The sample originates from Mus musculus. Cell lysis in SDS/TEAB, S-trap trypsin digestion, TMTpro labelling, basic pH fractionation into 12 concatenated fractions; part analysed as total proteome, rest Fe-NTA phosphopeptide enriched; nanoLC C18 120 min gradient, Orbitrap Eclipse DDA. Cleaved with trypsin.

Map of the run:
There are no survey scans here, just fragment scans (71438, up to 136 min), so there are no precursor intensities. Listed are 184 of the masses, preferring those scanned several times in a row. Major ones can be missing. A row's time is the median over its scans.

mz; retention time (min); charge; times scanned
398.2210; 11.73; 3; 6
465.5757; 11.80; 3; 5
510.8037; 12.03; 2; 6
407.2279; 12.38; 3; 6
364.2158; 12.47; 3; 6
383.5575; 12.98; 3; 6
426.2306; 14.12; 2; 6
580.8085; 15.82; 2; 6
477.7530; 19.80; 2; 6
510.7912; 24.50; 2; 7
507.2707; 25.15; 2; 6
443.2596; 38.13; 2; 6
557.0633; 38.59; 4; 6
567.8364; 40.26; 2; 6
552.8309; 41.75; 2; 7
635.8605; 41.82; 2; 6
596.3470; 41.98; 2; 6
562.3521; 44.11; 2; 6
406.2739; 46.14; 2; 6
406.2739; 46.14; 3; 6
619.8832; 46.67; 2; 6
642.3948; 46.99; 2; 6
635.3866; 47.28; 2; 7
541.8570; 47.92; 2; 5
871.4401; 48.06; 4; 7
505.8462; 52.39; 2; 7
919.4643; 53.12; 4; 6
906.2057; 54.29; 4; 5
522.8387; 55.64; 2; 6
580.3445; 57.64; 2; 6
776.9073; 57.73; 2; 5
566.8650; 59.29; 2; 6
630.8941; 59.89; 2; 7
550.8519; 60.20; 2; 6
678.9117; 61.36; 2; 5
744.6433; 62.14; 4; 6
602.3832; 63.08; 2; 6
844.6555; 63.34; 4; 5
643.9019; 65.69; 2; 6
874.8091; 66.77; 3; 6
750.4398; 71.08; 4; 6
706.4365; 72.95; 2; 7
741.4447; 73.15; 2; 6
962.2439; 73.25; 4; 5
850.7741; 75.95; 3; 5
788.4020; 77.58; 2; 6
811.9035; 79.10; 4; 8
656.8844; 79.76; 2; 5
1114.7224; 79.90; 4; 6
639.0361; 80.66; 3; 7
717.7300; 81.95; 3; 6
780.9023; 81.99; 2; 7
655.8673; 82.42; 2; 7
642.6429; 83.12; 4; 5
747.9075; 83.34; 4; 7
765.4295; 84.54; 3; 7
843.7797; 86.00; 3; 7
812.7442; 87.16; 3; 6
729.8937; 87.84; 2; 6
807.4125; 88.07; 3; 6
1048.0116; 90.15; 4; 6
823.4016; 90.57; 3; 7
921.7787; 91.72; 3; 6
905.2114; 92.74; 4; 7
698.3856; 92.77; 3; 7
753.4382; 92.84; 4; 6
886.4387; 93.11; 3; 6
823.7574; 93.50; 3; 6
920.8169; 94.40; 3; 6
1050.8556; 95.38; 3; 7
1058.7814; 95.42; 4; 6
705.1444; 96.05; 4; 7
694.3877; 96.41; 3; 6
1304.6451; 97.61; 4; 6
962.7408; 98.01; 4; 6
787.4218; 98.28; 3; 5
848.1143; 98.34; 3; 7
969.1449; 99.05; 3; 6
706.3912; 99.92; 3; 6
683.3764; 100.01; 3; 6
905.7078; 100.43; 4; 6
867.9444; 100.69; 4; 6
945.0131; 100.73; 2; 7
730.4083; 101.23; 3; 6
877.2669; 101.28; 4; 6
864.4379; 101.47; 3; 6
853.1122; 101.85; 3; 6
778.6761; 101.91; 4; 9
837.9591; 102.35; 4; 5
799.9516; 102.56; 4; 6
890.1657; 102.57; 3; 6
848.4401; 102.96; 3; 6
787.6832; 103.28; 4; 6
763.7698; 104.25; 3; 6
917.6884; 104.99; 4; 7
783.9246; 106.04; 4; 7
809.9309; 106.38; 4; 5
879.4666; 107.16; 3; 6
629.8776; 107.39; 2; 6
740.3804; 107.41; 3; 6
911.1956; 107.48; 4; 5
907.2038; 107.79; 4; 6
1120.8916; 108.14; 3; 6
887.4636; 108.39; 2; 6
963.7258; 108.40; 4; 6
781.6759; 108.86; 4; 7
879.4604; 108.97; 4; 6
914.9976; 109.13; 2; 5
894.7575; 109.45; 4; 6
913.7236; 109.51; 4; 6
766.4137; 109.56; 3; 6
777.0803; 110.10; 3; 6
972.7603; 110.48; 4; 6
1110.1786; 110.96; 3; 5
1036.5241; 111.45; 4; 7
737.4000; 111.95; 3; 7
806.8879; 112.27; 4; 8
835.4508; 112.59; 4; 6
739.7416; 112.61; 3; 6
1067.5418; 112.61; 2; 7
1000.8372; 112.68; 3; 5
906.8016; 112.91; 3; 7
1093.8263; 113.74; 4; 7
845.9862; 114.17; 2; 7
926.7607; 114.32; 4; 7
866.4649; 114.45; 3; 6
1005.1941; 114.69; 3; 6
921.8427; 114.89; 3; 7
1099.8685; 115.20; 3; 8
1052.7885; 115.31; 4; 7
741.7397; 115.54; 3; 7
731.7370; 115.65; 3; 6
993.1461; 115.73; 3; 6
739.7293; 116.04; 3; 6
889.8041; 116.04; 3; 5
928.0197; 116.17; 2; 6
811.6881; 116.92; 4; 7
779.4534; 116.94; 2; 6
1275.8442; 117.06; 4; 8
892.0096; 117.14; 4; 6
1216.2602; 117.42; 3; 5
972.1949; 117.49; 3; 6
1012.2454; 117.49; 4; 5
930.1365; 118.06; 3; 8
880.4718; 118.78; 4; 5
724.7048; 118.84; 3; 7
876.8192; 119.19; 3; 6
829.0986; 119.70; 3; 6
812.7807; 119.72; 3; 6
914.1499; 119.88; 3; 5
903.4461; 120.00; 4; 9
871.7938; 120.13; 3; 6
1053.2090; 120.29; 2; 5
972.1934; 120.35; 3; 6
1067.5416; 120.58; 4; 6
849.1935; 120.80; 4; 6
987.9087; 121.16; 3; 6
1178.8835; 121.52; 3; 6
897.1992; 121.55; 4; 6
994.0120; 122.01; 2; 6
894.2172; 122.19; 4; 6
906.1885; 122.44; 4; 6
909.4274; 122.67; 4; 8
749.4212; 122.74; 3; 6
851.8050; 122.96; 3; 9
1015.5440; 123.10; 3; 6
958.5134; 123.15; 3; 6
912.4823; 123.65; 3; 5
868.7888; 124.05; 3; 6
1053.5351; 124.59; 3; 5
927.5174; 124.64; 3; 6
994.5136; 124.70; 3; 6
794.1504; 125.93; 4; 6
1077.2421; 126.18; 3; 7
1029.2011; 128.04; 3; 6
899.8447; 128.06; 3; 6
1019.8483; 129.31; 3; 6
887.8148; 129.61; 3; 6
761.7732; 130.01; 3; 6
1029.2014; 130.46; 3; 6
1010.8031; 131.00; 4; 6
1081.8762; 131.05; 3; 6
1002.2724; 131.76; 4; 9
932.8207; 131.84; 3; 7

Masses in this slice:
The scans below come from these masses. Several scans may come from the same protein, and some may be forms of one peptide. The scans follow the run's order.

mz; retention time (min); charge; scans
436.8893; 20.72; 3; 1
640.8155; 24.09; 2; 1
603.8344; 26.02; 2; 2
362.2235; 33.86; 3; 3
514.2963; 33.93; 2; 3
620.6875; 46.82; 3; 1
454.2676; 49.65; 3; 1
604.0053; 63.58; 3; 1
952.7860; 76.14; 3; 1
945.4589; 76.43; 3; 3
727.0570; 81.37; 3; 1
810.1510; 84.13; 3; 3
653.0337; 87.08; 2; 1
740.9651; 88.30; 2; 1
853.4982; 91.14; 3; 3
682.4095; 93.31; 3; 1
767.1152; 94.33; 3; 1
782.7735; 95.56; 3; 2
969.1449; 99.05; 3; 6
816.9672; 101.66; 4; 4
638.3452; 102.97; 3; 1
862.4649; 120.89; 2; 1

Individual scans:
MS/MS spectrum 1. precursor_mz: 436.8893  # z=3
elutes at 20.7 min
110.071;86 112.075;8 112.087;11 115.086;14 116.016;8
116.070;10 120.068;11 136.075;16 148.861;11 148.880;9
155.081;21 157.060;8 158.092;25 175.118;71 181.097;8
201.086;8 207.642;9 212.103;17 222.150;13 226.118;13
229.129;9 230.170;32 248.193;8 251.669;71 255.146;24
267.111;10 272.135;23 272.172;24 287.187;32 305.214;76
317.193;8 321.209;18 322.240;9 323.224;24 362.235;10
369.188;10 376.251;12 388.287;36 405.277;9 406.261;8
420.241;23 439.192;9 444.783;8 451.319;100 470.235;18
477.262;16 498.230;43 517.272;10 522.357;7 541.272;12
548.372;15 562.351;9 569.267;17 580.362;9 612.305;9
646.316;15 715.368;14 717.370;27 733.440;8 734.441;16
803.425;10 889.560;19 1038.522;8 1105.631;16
Peak labels:
y1: 451.319
y2: 580.362
b2: 272.135
b3: 369.188
b4: 498.230
b5: 569.267
y2-H2O: 562.351
a4: 470.235
a5: 541.272
imm. R-NH3: 112.087
tag ion: 305.214
Shortlist:
1) RDPEAC[Carbamidomethyl]EK[TMTpro] (99%)
From: Transducin beta-like protein 3 (Tbl3, Q8C4J7)

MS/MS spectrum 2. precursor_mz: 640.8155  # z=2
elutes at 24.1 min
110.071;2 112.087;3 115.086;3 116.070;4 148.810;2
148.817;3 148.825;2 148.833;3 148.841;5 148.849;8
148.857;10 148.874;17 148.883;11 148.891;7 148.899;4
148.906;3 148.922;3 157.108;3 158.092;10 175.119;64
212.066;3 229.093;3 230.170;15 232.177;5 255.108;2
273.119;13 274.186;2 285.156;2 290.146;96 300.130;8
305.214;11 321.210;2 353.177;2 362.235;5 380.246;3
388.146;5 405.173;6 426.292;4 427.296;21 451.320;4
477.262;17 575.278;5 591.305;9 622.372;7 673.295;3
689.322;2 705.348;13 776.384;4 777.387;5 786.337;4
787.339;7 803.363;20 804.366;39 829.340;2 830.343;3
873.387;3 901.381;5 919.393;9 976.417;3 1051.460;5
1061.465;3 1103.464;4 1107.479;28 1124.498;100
Peak labels: no assignments
Shortlist: no confident match
Several fragments fit a peptide of similar m/z: [TMTpro]-GDNNAVDDR (2+, m/z 640.31): y1 175.119, y2 290.146, y3 405.173, b2 477.262, y5 575.278, b3 591.305, y6 689.322, b4 705.348, b5 776.384, y7 803.363

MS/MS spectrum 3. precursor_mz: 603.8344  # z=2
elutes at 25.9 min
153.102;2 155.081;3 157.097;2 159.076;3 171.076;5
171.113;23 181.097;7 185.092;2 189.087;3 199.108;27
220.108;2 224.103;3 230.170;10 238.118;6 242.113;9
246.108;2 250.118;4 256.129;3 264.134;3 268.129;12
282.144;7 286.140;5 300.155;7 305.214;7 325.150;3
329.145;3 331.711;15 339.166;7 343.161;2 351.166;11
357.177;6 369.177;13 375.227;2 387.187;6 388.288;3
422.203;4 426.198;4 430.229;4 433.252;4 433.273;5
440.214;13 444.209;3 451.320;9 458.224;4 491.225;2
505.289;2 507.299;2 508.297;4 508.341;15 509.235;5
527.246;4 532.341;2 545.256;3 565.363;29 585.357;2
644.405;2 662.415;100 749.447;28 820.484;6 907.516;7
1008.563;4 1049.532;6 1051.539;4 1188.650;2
Peak labels:
y1: 451.320
y2: 508.341
y3: 565.363
y4: 662.415
y5: 749.447
y5²⁺: 375.227
y6: 820.484
y7: 907.516
y8: 1008.563
b2: 199.108
b3: 300.155
b4: 387.187
b5: 458.224
b6: 545.256
y4-H2O: 644.405
b2-H2O: 181.097
b3-H2O: 282.144
b4-H2O: 369.177
b5-H2O: 440.214
b6-H2O: 527.246
a2: 171.113
a5: 430.229
PG internal: 155.081
SP-CO internal: 157.097
SA internal: 159.076
TS-H2O internal: 171.076
SP internal: 185.092
TS internal: 189.087
SPG-H2O internal: 224.103
ASP-H2O internal: 238.118
SPG internal: 242.113
SAS internal: 246.108
ASP internal: 256.129
PTS-H2O internal: 268.129
PTS internal: 286.140
SASP internal: 343.161
PTSA internal: 357.177
PTSAS internal: 444.209
tag ion: 305.214
Shortlist:
1) TPTSASPGGK[TMTpro] (99%)
From: MKI67 FHA domain-interacting nucleolar phosphoprotein (Nifk, Q91VE6)

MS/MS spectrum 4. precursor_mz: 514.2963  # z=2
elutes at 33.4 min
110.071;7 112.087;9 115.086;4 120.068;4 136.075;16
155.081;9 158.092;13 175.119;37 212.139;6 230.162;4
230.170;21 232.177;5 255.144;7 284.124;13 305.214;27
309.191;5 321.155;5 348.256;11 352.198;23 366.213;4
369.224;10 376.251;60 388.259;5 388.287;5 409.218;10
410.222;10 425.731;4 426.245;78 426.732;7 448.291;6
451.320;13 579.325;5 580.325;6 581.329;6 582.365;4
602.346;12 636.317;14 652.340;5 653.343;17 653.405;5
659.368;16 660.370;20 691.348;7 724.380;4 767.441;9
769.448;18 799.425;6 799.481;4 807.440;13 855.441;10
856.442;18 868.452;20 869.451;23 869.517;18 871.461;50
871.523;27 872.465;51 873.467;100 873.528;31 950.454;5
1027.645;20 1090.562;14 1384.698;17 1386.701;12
Peak labels:
y1: 175.119
y3: 369.224
y4: 426.245
y6: 652.340
b1: 376.251
b3: 602.346
b4: 659.368
y1-NH3: 158.092
y2-NH3: 255.144
y3-NH3: 352.198
y4-NH3: 409.218
a1: 348.256
PEG internal: 284.124
imm. R-NH3: 112.087
tag ion: 305.214
Shortlist:
1) [TMTpro]-APEGPPR (85%)
From: U3 small nucleolar RNA-associated protein 14 homolog A (Utp14a, Q640M1)

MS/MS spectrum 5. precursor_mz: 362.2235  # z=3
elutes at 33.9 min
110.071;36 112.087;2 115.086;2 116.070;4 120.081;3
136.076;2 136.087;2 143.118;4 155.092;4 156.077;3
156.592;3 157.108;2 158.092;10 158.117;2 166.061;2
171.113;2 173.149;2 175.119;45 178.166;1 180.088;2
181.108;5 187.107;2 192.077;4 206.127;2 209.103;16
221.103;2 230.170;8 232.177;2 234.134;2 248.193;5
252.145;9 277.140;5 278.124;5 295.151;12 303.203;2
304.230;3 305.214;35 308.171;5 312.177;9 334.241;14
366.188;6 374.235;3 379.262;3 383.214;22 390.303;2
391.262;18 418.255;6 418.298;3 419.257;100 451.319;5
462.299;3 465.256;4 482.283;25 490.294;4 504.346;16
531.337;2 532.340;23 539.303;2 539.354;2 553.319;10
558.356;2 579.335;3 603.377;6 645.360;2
Peak labels:
y1: 175.119
y2: 312.177
y2²⁺: 156.592
y3: 383.214
y4: 482.283
y5: 553.319
b1: 419.257
b2: 532.340
b3: 603.377
y1-H2O: 157.108
y1-NH3: 158.092
y2-NH3: 295.151
y3-NH3: 366.188
y4-NH3: 465.256
a1: 391.262
a2: 504.346
AV-CO internal: 143.118
AV internal: 171.113
AH-CO internal: 181.108
AH internal: 209.103
VAH internal: 308.171
imm. H: 110.071
imm. R-NH3: 112.087
tag ion: 305.214
Shortlist:
1) [TMTpro]-NIAVAHR (98%)
From: MKI67 FHA domain-interacting nucleolar phosphoprotein (Nifk, Q91VE6)

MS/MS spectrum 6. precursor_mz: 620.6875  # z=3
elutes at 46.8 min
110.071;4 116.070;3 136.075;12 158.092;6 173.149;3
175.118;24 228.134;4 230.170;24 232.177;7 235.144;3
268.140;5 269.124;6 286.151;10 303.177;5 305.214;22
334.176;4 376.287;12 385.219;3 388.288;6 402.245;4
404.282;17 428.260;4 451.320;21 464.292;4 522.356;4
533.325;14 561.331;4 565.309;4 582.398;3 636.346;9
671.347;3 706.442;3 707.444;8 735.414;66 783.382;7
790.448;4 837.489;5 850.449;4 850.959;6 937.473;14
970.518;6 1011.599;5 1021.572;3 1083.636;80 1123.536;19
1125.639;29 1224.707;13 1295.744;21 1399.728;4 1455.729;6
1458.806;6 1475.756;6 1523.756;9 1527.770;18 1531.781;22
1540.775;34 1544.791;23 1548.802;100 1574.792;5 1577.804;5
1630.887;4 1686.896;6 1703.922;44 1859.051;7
Peak labels:
y1: 175.118
y2: 303.177
y3: 402.245
y4: 565.309
y5: 636.346
y6: 735.414
y8: 937.473
y10: 1123.536
b5: 1125.639
b6: 1224.707
b7: 1295.744
b8: 1458.806
y1-NH3: 158.092
y2-NH3: 286.151
y3-NH3: 385.219
VAY internal: 334.176
imm. Y: 136.075
tag ion: 305.214
Shortlist:
1) [TMTpro]-K[TMTpro]GESDVAYVQR (99%)
From: Coiled-coil domain-containing protein 137 (Ccdc137, Q8R0K4)

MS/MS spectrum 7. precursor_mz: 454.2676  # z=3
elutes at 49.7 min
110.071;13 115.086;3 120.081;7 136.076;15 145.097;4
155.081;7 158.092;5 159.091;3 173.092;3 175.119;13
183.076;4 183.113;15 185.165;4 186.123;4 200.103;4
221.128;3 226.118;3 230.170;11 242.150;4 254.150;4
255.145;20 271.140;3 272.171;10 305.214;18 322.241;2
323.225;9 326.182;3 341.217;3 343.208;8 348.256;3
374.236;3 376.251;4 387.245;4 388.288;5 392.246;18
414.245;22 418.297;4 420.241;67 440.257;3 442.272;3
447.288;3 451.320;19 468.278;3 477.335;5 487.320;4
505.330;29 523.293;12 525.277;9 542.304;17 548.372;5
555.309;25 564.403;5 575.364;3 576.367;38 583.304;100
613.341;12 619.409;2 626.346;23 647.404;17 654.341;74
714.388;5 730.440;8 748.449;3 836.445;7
Peak labels:
y1: 175.119
y2: 272.171
y3: 343.208
y4: 414.245
y5: 542.304
y6: 613.341
y7: 714.388
b1: 392.246
b2: 505.330
b3: 576.367
b4: 647.404
b5: 748.449
y1-NH3: 158.092
y2-NH3: 255.145
y3-NH3: 326.182
y5-NH3: 525.277
b2-H2O: 487.320
b5-H2O: 730.440
a2: 477.335
a3: 548.372
a4: 619.409
AQA internal: 271.140
tag ion: 305.214
Shortlist:
1) [TMTpro]-SLAATAQAAPR (99%)
From: KH domain-containing RNA-binding protein QKI (Qki, Q9QYS9)

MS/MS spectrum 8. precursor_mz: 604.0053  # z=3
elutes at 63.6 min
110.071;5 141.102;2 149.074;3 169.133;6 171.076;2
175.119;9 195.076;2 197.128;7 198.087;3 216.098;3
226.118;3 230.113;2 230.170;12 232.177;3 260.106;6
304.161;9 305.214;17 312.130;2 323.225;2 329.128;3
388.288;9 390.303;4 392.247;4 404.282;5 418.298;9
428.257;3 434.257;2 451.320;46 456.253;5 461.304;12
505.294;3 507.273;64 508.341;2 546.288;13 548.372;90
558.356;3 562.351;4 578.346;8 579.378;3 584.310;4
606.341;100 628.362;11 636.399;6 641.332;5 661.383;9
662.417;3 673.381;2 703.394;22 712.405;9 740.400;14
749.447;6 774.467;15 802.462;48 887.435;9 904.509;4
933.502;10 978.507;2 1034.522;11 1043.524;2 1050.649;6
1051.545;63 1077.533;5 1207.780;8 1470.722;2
Peak labels:
y1: 451.320
y2: 548.372
y3: 662.417
y4: 749.447
b1: 392.247
b2: 507.273
b3: 606.341
b4: 703.394
b5: 802.462
b6: 933.502
a3: 578.346
a5: 774.467
VP-CO internal: 169.133
VP internal: 197.128
QS-H2O internal: 198.087
QS internal: 216.098
MQ internal: 260.106
tag ion: 305.214
Shortlist:
1) [TMTpro]-SDVPVMQSNPK[TMTpro] (99%)
From: U3 small nucleolar RNA-associated protein 14 homolog A (Utp14a, Q640M1)

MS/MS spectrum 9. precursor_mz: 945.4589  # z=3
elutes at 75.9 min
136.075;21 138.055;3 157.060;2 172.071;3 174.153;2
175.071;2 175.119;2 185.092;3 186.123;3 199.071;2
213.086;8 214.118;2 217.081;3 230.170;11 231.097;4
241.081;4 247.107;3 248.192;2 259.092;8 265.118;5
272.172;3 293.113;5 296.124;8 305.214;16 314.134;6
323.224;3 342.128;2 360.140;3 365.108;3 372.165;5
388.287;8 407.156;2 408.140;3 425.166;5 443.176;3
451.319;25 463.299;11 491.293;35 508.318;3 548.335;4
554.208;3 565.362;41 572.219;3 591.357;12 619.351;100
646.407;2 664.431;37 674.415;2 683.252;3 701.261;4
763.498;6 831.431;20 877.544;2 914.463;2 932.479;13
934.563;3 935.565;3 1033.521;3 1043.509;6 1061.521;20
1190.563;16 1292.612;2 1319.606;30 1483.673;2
Peak labels:
y1: 451.319
y2: 565.362
y3: 664.431
y4: 763.498
y5: 877.544
y6: 934.563
b1: 491.293
b2: 619.351
b4: 831.431
b5: 932.479
b6: 1061.521
b7: 1190.563
b8: 1319.606
y2-NH3: 548.335
b5-H2O: 914.463
b6-H2O: 1043.509
a1: 463.299
a2: 591.357
a6: 1033.521
SS-H2O internal: 157.060
GN internal: 172.071
SS internal: 175.071
PD-CO internal: 185.092
NV-CO internal: 186.123
DT-H2O internal: 199.071
PD internal: 213.086
NV internal: 214.118
DT internal: 217.081
TE internal: 231.097
EE-H2O internal: 241.081
EE internal: 259.092
EY-CO internal: 265.118
EY internal: 293.113
PDT-H2O internal: 296.124
PDT internal: 314.134
TEE-H2O internal: 342.128
TEE internal: 360.140
YED internal: 408.140
PDTE internal: 443.176
PDTEE internal: 572.219
PDTEEE internal: 701.261
imm. Y: 136.075
tag ion: 305.214
y6+i: 935.565
Shortlist:
1) [TMTpro]-WQPDTEEEYEDSSGNVVNK[TMTpro] (99%)
From: Splicing factor 3A subunit 3 (Sf3a3, Q9D554)

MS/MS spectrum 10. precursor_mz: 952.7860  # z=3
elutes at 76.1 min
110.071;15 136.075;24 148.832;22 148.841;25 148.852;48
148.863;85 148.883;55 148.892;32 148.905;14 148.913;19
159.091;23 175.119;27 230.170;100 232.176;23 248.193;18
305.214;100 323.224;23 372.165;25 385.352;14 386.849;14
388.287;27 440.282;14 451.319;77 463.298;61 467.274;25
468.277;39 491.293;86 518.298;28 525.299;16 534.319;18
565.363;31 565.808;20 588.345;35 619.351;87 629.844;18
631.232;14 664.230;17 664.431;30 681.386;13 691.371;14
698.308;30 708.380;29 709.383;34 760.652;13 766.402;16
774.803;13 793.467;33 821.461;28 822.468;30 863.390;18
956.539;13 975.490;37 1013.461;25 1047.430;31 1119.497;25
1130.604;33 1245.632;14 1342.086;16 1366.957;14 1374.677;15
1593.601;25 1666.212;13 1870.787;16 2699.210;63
Peak labels: no assignments
Shortlist: unidentified

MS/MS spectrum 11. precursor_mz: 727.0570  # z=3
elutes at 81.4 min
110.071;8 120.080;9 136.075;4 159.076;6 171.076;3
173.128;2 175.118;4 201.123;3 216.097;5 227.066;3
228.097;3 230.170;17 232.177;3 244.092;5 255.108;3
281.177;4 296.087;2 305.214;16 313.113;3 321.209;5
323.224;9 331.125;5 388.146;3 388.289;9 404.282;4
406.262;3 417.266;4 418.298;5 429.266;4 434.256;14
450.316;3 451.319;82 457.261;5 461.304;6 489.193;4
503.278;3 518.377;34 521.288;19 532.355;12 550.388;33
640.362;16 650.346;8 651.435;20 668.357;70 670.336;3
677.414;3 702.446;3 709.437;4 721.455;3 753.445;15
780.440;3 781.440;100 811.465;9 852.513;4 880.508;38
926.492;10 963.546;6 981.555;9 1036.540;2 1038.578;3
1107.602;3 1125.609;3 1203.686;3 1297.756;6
Peak labels:
y1: 451.319
y2: 550.388
y3: 651.435
y4: 811.465
y5: 926.492
b1: 434.256
b2: 521.288
b3: 668.357
b4: 781.440
b5: 880.508
b6: 981.555
b7: 1038.578
b8: 1125.609
y6-H2O: 1036.540
b2-H2O: 503.278
b3-H2O: 650.346
b6-H2O: 963.546
b8-H2O: 1107.602
a1: 406.262
a3: 640.362
a4: 753.445
a5: 852.513
TG internal: 159.076
VT-CO internal: 173.128
VT internal: 201.123
SQ internal: 216.097
QD internal: 244.092
SQD-H2O internal: 313.113
SQD internal: 331.125
GSQD internal: 388.146
imm. F: 120.080
tag ion: 305.214
Shortlist:
1) [TMTpro]-ESFLVTGSQDC[Carbamidomethyl]TVK[TMTpro] (99%)
From: Transducin beta-like protein 3 (Tbl3, Q8C4J7)

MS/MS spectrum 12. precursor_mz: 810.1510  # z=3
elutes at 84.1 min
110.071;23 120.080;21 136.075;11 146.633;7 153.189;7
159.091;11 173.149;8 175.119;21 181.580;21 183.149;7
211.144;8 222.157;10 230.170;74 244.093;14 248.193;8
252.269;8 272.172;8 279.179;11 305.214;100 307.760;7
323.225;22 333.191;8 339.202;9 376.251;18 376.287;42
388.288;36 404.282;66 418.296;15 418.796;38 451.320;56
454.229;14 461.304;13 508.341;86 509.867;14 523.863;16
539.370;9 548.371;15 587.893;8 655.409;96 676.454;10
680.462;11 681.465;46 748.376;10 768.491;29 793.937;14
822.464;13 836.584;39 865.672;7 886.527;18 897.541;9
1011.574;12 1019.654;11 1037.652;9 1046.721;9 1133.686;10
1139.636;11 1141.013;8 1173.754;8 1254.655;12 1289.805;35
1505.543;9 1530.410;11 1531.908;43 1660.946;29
Peak labels:
y1: 451.320
y2: 508.341
y3: 655.409
y4: 768.491
y5: 897.541
y6: 1011.574
y7: 1139.636
y8: 1254.655
b1: 404.282
b2: 836.584
b2²⁺: 418.796
b4: 1046.721
b4²⁺: 523.863
b5²⁺: 587.893
b6: 1289.805
b8: 1531.908
b9: 1660.946
b9-NH3²⁺: 822.464
a1: 376.287
PL-CO internal: 183.149
PL internal: 211.144
QD internal: 244.093
PLQ internal: 339.202
PLQD internal: 454.229
imm. F: 120.080
tag ion: 305.214
Shortlist:
1) [TMTpro]-VK[TMTpro]PLQDQNELFGK[TMTpro] (99%)
From: Splicing factor 3A subunit 3 (Sf3a3, Q9D554)

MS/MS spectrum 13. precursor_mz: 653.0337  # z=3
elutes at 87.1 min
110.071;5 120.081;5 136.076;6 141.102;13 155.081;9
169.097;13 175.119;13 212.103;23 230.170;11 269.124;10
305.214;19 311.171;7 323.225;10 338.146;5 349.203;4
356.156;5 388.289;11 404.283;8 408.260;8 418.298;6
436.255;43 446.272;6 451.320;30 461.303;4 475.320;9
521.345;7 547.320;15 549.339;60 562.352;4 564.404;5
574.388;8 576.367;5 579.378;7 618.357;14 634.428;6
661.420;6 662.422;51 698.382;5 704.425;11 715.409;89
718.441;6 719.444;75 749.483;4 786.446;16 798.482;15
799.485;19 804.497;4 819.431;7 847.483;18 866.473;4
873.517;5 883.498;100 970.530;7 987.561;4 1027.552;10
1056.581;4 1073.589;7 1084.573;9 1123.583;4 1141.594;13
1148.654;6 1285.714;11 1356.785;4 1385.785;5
Peak labels:
y1: 175.119
y4: 446.272
y5: 547.320
y6: 618.357
y7: 715.409
y8: 786.446
y9: 883.498
y10: 970.530
y11: 1027.552
y12: 1084.573
y13: 1141.594
b1: 436.255
b2: 549.339
b3: 662.422
b4: 719.444
b6: 873.517
b8: 987.561
y7-NH3: 698.382
y7-H2O²⁺: 349.203
y9-NH3: 866.473
y13-H2O: 1123.583
b5-H2O: 798.482
b9-H2O: 1056.581
a1: 408.260
a2: 521.345
a3: 634.428
PA-CO internal: 141.102
GP internal: 155.081
PA internal: 169.097
GPG internal: 212.103
GPGG internal: 269.124
PGGGS internal: 356.156
tag ion: 305.214
Shortlist:
1) [TMTpro]-MLLGPGGGSPAPATSLAR (99%)
From: Coiled-coil domain-containing protein 137 (Ccdc137, Q8R0K4)

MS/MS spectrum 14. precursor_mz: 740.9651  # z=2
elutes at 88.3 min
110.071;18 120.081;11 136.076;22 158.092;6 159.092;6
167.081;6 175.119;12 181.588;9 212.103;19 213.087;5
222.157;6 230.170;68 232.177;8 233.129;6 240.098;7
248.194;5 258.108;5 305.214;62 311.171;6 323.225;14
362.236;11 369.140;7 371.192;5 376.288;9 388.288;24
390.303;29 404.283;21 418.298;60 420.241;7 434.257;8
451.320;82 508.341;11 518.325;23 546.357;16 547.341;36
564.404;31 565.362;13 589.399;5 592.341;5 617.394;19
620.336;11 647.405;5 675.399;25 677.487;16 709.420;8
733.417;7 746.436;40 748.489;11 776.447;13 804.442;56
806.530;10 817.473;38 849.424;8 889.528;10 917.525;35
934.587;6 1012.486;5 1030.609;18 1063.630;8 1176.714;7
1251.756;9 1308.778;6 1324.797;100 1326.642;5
Peak labels:
y1: 451.320
y2: 564.404
y3: 677.487
y4: 806.530
y5: 934.587
y6: 1063.630
b1: 418.298
b2: 547.341
b3: 675.399
b4: 804.442
b5: 917.525
b6: 1030.609
a1: 390.303
a3: 647.405
a4: 776.447
a5: 889.528
QEL internal: 371.192
tag ion: 305.214
Shortlist:
1) [TMTpro]-LEQELLK[TMTpro] (95%)
From: Coiled-coil domain-containing protein 137 (Ccdc137, Q8R0K4)

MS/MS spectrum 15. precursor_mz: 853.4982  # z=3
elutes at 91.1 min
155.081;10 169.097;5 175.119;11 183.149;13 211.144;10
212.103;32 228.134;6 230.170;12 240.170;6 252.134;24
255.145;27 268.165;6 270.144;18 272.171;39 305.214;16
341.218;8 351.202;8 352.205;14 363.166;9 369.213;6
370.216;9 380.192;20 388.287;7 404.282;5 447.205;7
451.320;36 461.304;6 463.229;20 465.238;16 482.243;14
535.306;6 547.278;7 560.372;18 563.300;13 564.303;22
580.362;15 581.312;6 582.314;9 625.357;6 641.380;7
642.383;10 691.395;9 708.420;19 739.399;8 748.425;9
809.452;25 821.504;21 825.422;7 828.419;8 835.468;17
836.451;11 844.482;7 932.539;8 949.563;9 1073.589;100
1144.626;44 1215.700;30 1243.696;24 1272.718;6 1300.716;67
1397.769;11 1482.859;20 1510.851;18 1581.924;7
Peak labels:
y1: 451.320
y2: 580.362
y3: 708.420
y4: 821.504
y5: 949.563
b4: 748.425
b7: 1073.589
b8: 1144.626
b9: 1243.696
b10: 1300.716
b11: 1397.769
b12: 1510.851
y3-NH3: 691.395
y5-NH3: 932.539
b5-NH3: 844.482
b8-NH3²⁺: 564.303
a9: 1215.700
a10: 1272.718
a12: 1482.859
GP internal: 155.081
LP-CO internal: 183.149
LP internal: 211.144
VQ internal: 228.134
GPI internal: 268.165
IVQ internal: 341.218
tag ion: 305.214
Shortlist:
1) [TMTpro]-RSAELPDAVGPIVQLQEK[TMTpro] (99%)
From: KH domain-containing RNA-binding protein QKI (Qki, Q9QYS9)

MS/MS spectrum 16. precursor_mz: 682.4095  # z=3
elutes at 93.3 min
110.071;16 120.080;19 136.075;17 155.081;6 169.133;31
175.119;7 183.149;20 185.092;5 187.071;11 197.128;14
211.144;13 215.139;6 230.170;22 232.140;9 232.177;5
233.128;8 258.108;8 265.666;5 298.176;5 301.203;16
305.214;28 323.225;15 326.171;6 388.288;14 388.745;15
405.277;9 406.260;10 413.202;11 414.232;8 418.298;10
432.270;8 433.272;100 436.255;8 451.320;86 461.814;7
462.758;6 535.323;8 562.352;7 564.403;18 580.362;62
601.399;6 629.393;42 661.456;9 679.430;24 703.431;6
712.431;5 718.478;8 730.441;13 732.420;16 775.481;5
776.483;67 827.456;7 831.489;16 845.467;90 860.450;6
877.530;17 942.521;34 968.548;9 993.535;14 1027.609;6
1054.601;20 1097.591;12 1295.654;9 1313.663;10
Peak labels:
y1: 451.320
y2: 580.362
y3: 679.430
y4: 776.483
y4²⁺: 388.745
y5: 877.530
b1: 433.272
b3: 629.393
b4: 730.441
b5: 845.467
b6: 942.521
y2-H2O: 562.352
b4-H2O: 712.431
b5-H2O: 827.456
a1: 405.277
a3: 601.399
PV-CO internal: 169.133
PL-CO internal: 183.149
PV internal: 197.128
PL internal: 211.144
LT internal: 215.139
PVT internal: 298.176
DPL internal: 326.171
PVTD internal: 413.202
tag ion: 305.214
Shortlist:
1) [TMTpro]-QPVTDPLLTPVEK[TMTpro] (99%)
From: U3 small nucleolar RNA-associated protein 14 homolog A (Utp14a, Q640M1)

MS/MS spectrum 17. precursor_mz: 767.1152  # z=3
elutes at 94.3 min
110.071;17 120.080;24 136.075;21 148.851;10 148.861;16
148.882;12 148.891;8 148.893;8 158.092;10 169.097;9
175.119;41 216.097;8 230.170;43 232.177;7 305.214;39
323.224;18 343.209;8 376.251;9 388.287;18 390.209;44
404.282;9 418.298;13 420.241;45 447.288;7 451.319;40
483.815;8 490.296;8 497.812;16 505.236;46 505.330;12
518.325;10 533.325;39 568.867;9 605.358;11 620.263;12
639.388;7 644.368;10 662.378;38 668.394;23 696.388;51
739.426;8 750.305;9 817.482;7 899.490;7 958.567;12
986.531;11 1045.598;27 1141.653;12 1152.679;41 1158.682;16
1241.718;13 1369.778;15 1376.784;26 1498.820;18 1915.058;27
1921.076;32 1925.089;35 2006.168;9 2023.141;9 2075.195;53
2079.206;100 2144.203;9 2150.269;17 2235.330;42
Peak labels:
y1: 175.119
y4: 490.296
y8: 958.567
y9: 1045.598
y10: 1158.682
b3²⁺: 497.812
b4: 1141.653
y1-NH3: 158.092
y11-CH4SO: 1241.718
y12-CH4SO: 1369.778
y13-CH4SO: 1498.820
b6-H2O²⁺: 662.378
b12-H2O: 2006.168
tag ion: 305.214
Shortlist:
1) [TMTpro]-K[TMTpro]EQM[Oxidation]ISLQNLLTTR (90%)
From: U3 small nucleolar RNA-associated protein 14 homolog A (Utp14a, Q640M1)

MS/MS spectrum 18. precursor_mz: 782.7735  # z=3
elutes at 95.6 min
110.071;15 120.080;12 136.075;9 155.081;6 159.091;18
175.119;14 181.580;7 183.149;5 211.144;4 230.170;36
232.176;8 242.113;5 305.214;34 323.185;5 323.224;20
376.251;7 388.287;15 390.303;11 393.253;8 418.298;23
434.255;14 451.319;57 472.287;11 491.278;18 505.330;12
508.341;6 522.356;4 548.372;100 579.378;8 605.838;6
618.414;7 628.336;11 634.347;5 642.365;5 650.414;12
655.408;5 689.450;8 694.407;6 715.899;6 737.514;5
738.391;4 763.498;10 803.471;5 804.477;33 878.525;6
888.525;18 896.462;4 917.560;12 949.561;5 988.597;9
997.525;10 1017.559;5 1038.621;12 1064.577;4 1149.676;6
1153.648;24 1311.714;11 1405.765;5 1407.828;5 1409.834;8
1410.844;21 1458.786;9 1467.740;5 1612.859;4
Peak labels:
y1: 451.319
y2: 548.372
y5: 888.525
b1: 737.514
b3: 1038.621
b4: 1153.648
b5²⁺: 605.838
b6: 1311.714
b7: 1458.786
b9: 1612.859
imm. F: 120.080
imm. W: 159.091
tag ion: 305.214
Shortlist:
1) [TMTpro]-K[TMTpro]WDN[Deamidated]GTFPGWPK[TMTpro] (99%)
From: Splicing factor 3A subunit 3 (Sf3a3, Q9D554)

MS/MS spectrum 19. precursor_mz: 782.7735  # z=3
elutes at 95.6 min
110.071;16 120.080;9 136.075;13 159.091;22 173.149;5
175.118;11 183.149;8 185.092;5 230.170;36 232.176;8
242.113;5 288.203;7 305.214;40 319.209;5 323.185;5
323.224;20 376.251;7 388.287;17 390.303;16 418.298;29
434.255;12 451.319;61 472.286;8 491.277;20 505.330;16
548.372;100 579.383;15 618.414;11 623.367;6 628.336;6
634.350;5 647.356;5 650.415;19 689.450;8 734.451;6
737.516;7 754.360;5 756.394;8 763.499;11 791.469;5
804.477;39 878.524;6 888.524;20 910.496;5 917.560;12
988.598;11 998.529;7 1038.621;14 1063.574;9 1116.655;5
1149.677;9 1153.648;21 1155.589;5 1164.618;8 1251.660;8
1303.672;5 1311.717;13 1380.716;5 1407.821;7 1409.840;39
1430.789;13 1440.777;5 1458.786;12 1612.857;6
The same precursor as scan 18 and at about the same time. Shared peaks include that scan's b3, b4, b6, b7, b9, y1, y2 and y5.
Peak labels:
y1: 451.319
y2: 548.372
y3: 734.451
y4: 791.469
y5: 888.524
b1: 737.516
b3: 1038.621
b4: 1153.648
b6: 1311.717
b7: 1458.786
b9: 1612.857
b6-H2O²⁺: 647.356
b7-H2O: 1440.777
a7: 1430.789
imm. F: 120.080
imm. W: 159.091
tag ion: 305.214
Shortlist:
1) [TMTpro]-K[TMTpro]WDN[Deamidated]GTFPGWPK[TMTpro] (99%)
From: Splicing factor 3A subunit 3 (Sf3a3, Q9D554)

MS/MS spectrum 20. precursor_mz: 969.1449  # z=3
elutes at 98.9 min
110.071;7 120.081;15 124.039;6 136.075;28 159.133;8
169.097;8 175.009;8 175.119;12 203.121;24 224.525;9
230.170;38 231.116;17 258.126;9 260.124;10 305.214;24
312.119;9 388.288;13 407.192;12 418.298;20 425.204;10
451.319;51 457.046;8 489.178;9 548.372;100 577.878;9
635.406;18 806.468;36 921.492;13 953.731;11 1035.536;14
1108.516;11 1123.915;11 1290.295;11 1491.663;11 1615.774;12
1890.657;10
Peak labels: no assignments
Shortlist: not identified

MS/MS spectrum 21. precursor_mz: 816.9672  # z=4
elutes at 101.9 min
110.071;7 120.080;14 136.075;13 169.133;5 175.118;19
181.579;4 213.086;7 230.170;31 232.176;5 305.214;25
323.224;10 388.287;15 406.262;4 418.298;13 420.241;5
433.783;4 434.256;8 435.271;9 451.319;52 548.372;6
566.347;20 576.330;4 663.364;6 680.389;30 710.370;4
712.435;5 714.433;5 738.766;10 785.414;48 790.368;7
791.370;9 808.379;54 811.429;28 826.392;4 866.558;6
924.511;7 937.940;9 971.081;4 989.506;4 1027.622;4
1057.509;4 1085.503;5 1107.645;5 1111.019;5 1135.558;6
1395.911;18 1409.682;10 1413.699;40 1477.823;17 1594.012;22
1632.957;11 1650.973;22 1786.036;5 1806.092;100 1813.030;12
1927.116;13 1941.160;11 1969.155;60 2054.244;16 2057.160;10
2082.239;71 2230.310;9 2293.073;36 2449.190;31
Peak labels:
y1: 451.319
y2: 566.347
y3: 680.389
y4: 811.429
y5: 924.511
b1: 434.256
b2: 866.558
b2²⁺: 433.783
b4: 1395.911
b6: 1594.012
b8: 1806.092
b9: 1969.155
b10: 2082.239
y3-NH3: 663.364
a1: 406.262
a9: 1941.160
a10: 2054.244
PD internal: 213.086
imm. Y: 136.075
tag ion: 305.214
Shortlist:
1) [TMTpro]-EK[TMTpro]PK[TMTpro]PTPDYLMQLMNDK[TMTpro] (99%)
From: KH domain-containing RNA-binding protein QKI (Qki, Q9QYS9)

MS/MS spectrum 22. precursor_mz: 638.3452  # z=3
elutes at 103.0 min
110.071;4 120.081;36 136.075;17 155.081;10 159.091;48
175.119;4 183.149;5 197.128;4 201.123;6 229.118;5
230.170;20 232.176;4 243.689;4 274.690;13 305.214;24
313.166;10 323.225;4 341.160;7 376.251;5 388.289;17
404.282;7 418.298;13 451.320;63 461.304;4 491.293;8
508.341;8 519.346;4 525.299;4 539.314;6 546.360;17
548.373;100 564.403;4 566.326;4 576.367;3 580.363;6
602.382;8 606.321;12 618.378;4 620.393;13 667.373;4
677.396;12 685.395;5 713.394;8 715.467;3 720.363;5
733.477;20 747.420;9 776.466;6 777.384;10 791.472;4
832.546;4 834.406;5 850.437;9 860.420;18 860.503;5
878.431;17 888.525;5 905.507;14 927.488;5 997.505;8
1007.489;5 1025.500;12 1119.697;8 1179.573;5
Relative to scan 18, this peptide measures about 433.28 Da lighter. The peaks in common include that scan's y1, y2 and y5. Shifted by that mass: scan 18's b4 to 720.363 (b3 here), b6 to 878.431 (b5 here), b7 to 1025.500 (b6 here), b9 to 1179.573 (b8 here).
Peak labels:
y1: 451.320
y2: 548.373
y2²⁺: 274.690
y4: 791.472
y5: 888.525
b1: 491.293
b2: 606.321
b3: 720.363
b4: 777.384
b5: 878.431
b6: 1025.500
b8: 1179.573
b5-H2O: 860.420
b6-H2O: 1007.489
a5: 850.437
a6: 997.505
PG internal: 155.081
PGW internal: 341.160
imm. F: 120.081
imm. W: 159.091
tag ion: 305.214
Shortlist:
1) [TMTpro]-WDNGTFPGWPK[TMTpro] (99%)
From: Splicing factor 3A subunit 3 (Sf3a3, Q9D554)

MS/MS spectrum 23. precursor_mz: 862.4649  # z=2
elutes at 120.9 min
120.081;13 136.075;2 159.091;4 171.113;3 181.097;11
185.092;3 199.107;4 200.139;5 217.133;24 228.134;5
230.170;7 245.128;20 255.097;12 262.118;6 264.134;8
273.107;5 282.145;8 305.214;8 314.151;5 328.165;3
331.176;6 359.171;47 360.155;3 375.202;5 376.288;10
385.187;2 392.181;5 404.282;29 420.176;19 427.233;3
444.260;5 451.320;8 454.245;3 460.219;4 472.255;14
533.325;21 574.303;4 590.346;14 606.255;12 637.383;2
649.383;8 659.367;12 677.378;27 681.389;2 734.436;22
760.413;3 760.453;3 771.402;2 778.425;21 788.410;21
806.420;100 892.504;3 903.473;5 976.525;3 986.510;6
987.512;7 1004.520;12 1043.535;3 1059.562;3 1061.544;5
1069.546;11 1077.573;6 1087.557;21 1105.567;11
Peak labels:
y1: 451.320
y3: 637.383
y4: 734.436
y6: 892.504
b2: 273.107
b3: 420.176
b4: 606.255
b2-H2O: 255.097
a3: 392.181
imm. F: 120.081
imm. W: 159.091
tag ion: 305.214
Shortlist:
1) [Acetyl]-TEFWLISAPGEK[TMTpro] (99%)
From: V-type proton ATPase subunit C 1 (Atp6v1c1, Q9Z1G3)

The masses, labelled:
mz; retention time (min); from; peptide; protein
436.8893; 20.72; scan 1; RDPEAC[Carbamidomethyl]EK[TMTpro]; Tbl3
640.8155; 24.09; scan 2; unknown; -
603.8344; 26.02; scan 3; TPTSASPGGK[TMTpro]; Nifk
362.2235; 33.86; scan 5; [TMTpro]-NIAVAHR; Nifk
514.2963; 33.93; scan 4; [TMTpro]-APEGPPR; Utp14a
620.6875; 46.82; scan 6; [TMTpro]-K[TMTpro]GESDVAYVQR; Ccdc137
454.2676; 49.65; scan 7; [TMTpro]-SLAATAQAAPR; Qki
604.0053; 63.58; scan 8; [TMTpro]-SDVPVMQSNPK[TMTpro]; Utp14a
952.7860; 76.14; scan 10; unknown; -
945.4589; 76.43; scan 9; [TMTpro]-WQPDTEEEYEDSSGNVVNK[TMTpro]; Sf3a3
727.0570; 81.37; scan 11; [TMTpro]-ESFLVTGSQDC[Carbamidomethyl]TVK[TMTpro]; Tbl3
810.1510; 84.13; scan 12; [TMTpro]-VK[TMTpro]PLQDQNELFGK[TMTpro]; Sf3a3
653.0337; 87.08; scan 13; [TMTpro]-MLLGPGGGSPAPATSLAR; Ccdc137
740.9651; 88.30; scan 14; [TMTpro]-LEQELLK[TMTpro]; Ccdc137
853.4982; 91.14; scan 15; [TMTpro]-RSAELPDAVGPIVQLQEK[TMTpro]; Qki
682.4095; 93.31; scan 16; [TMTpro]-QPVTDPLLTPVEK[TMTpro]; Utp14a
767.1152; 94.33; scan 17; [TMTpro]-K[TMTpro]EQM[Oxidation]ISLQNLLTTR; Utp14a
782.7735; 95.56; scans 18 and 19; [TMTpro]-K[TMTpro]WDN[Deamidated]GTFPGWPK[TMTpro]; Sf3a3
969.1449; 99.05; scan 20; unknown; -
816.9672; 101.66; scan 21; [TMTpro]-EK[TMTpro]PK[TMTpro]PTPDYLMQLMNDK[TMTpro]; Qki
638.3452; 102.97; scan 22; [TMTpro]-WDNGTFPGWPK[TMTpro]; Sf3a3
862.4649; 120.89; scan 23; [Acetyl]-TEFWLISAPGEK[TMTpro]; Atp6v1c1

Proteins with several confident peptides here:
- Scans 1 and 11: 2 peptides of Transducin beta-like protein 3 (Tbl3, Q8C4J7). These scans cover residues 434-447 and 691-698 of its 801 residues.
- Scans 3 and 5: 2 peptides of MKI67 FHA domain-interacting nucleolar phosphoprotein (Nifk, Q91VE6). These scans cover residues 197-203 and 299-308 of its 317 residues.
- Scans 4, 8, 16 and 17: 4 peptides of U3 small nucleolar RNA-associated protein 14 homolog A (Utp14a, Q640M1). These scans cover residues 197-209, 551-564, 650-656 and 742-752 of its 767 residues.
- Scans 6, 13 and 14: 3 peptides of Coiled-coil domain-containing protein 137 (Ccdc137, Q8R0K4). These scans cover residues 118-128, 185-191 and 229-246 of its 290 residues.
- Scans 7, 15 and 21: 3 peptides of KH domain-containing RNA-binding protein QKI (Qki, Q9QYS9). These scans cover residues 9-25, 68-85 and 217-227 of its 341 residues.
- Scans 9, 12, 18, 19 and 22: 4 peptides of Splicing factor 3A subunit 3 (Sf3a3, Q9D554). These scans cover residues 200-212, 220-231 and 471-489 of its 501 residues.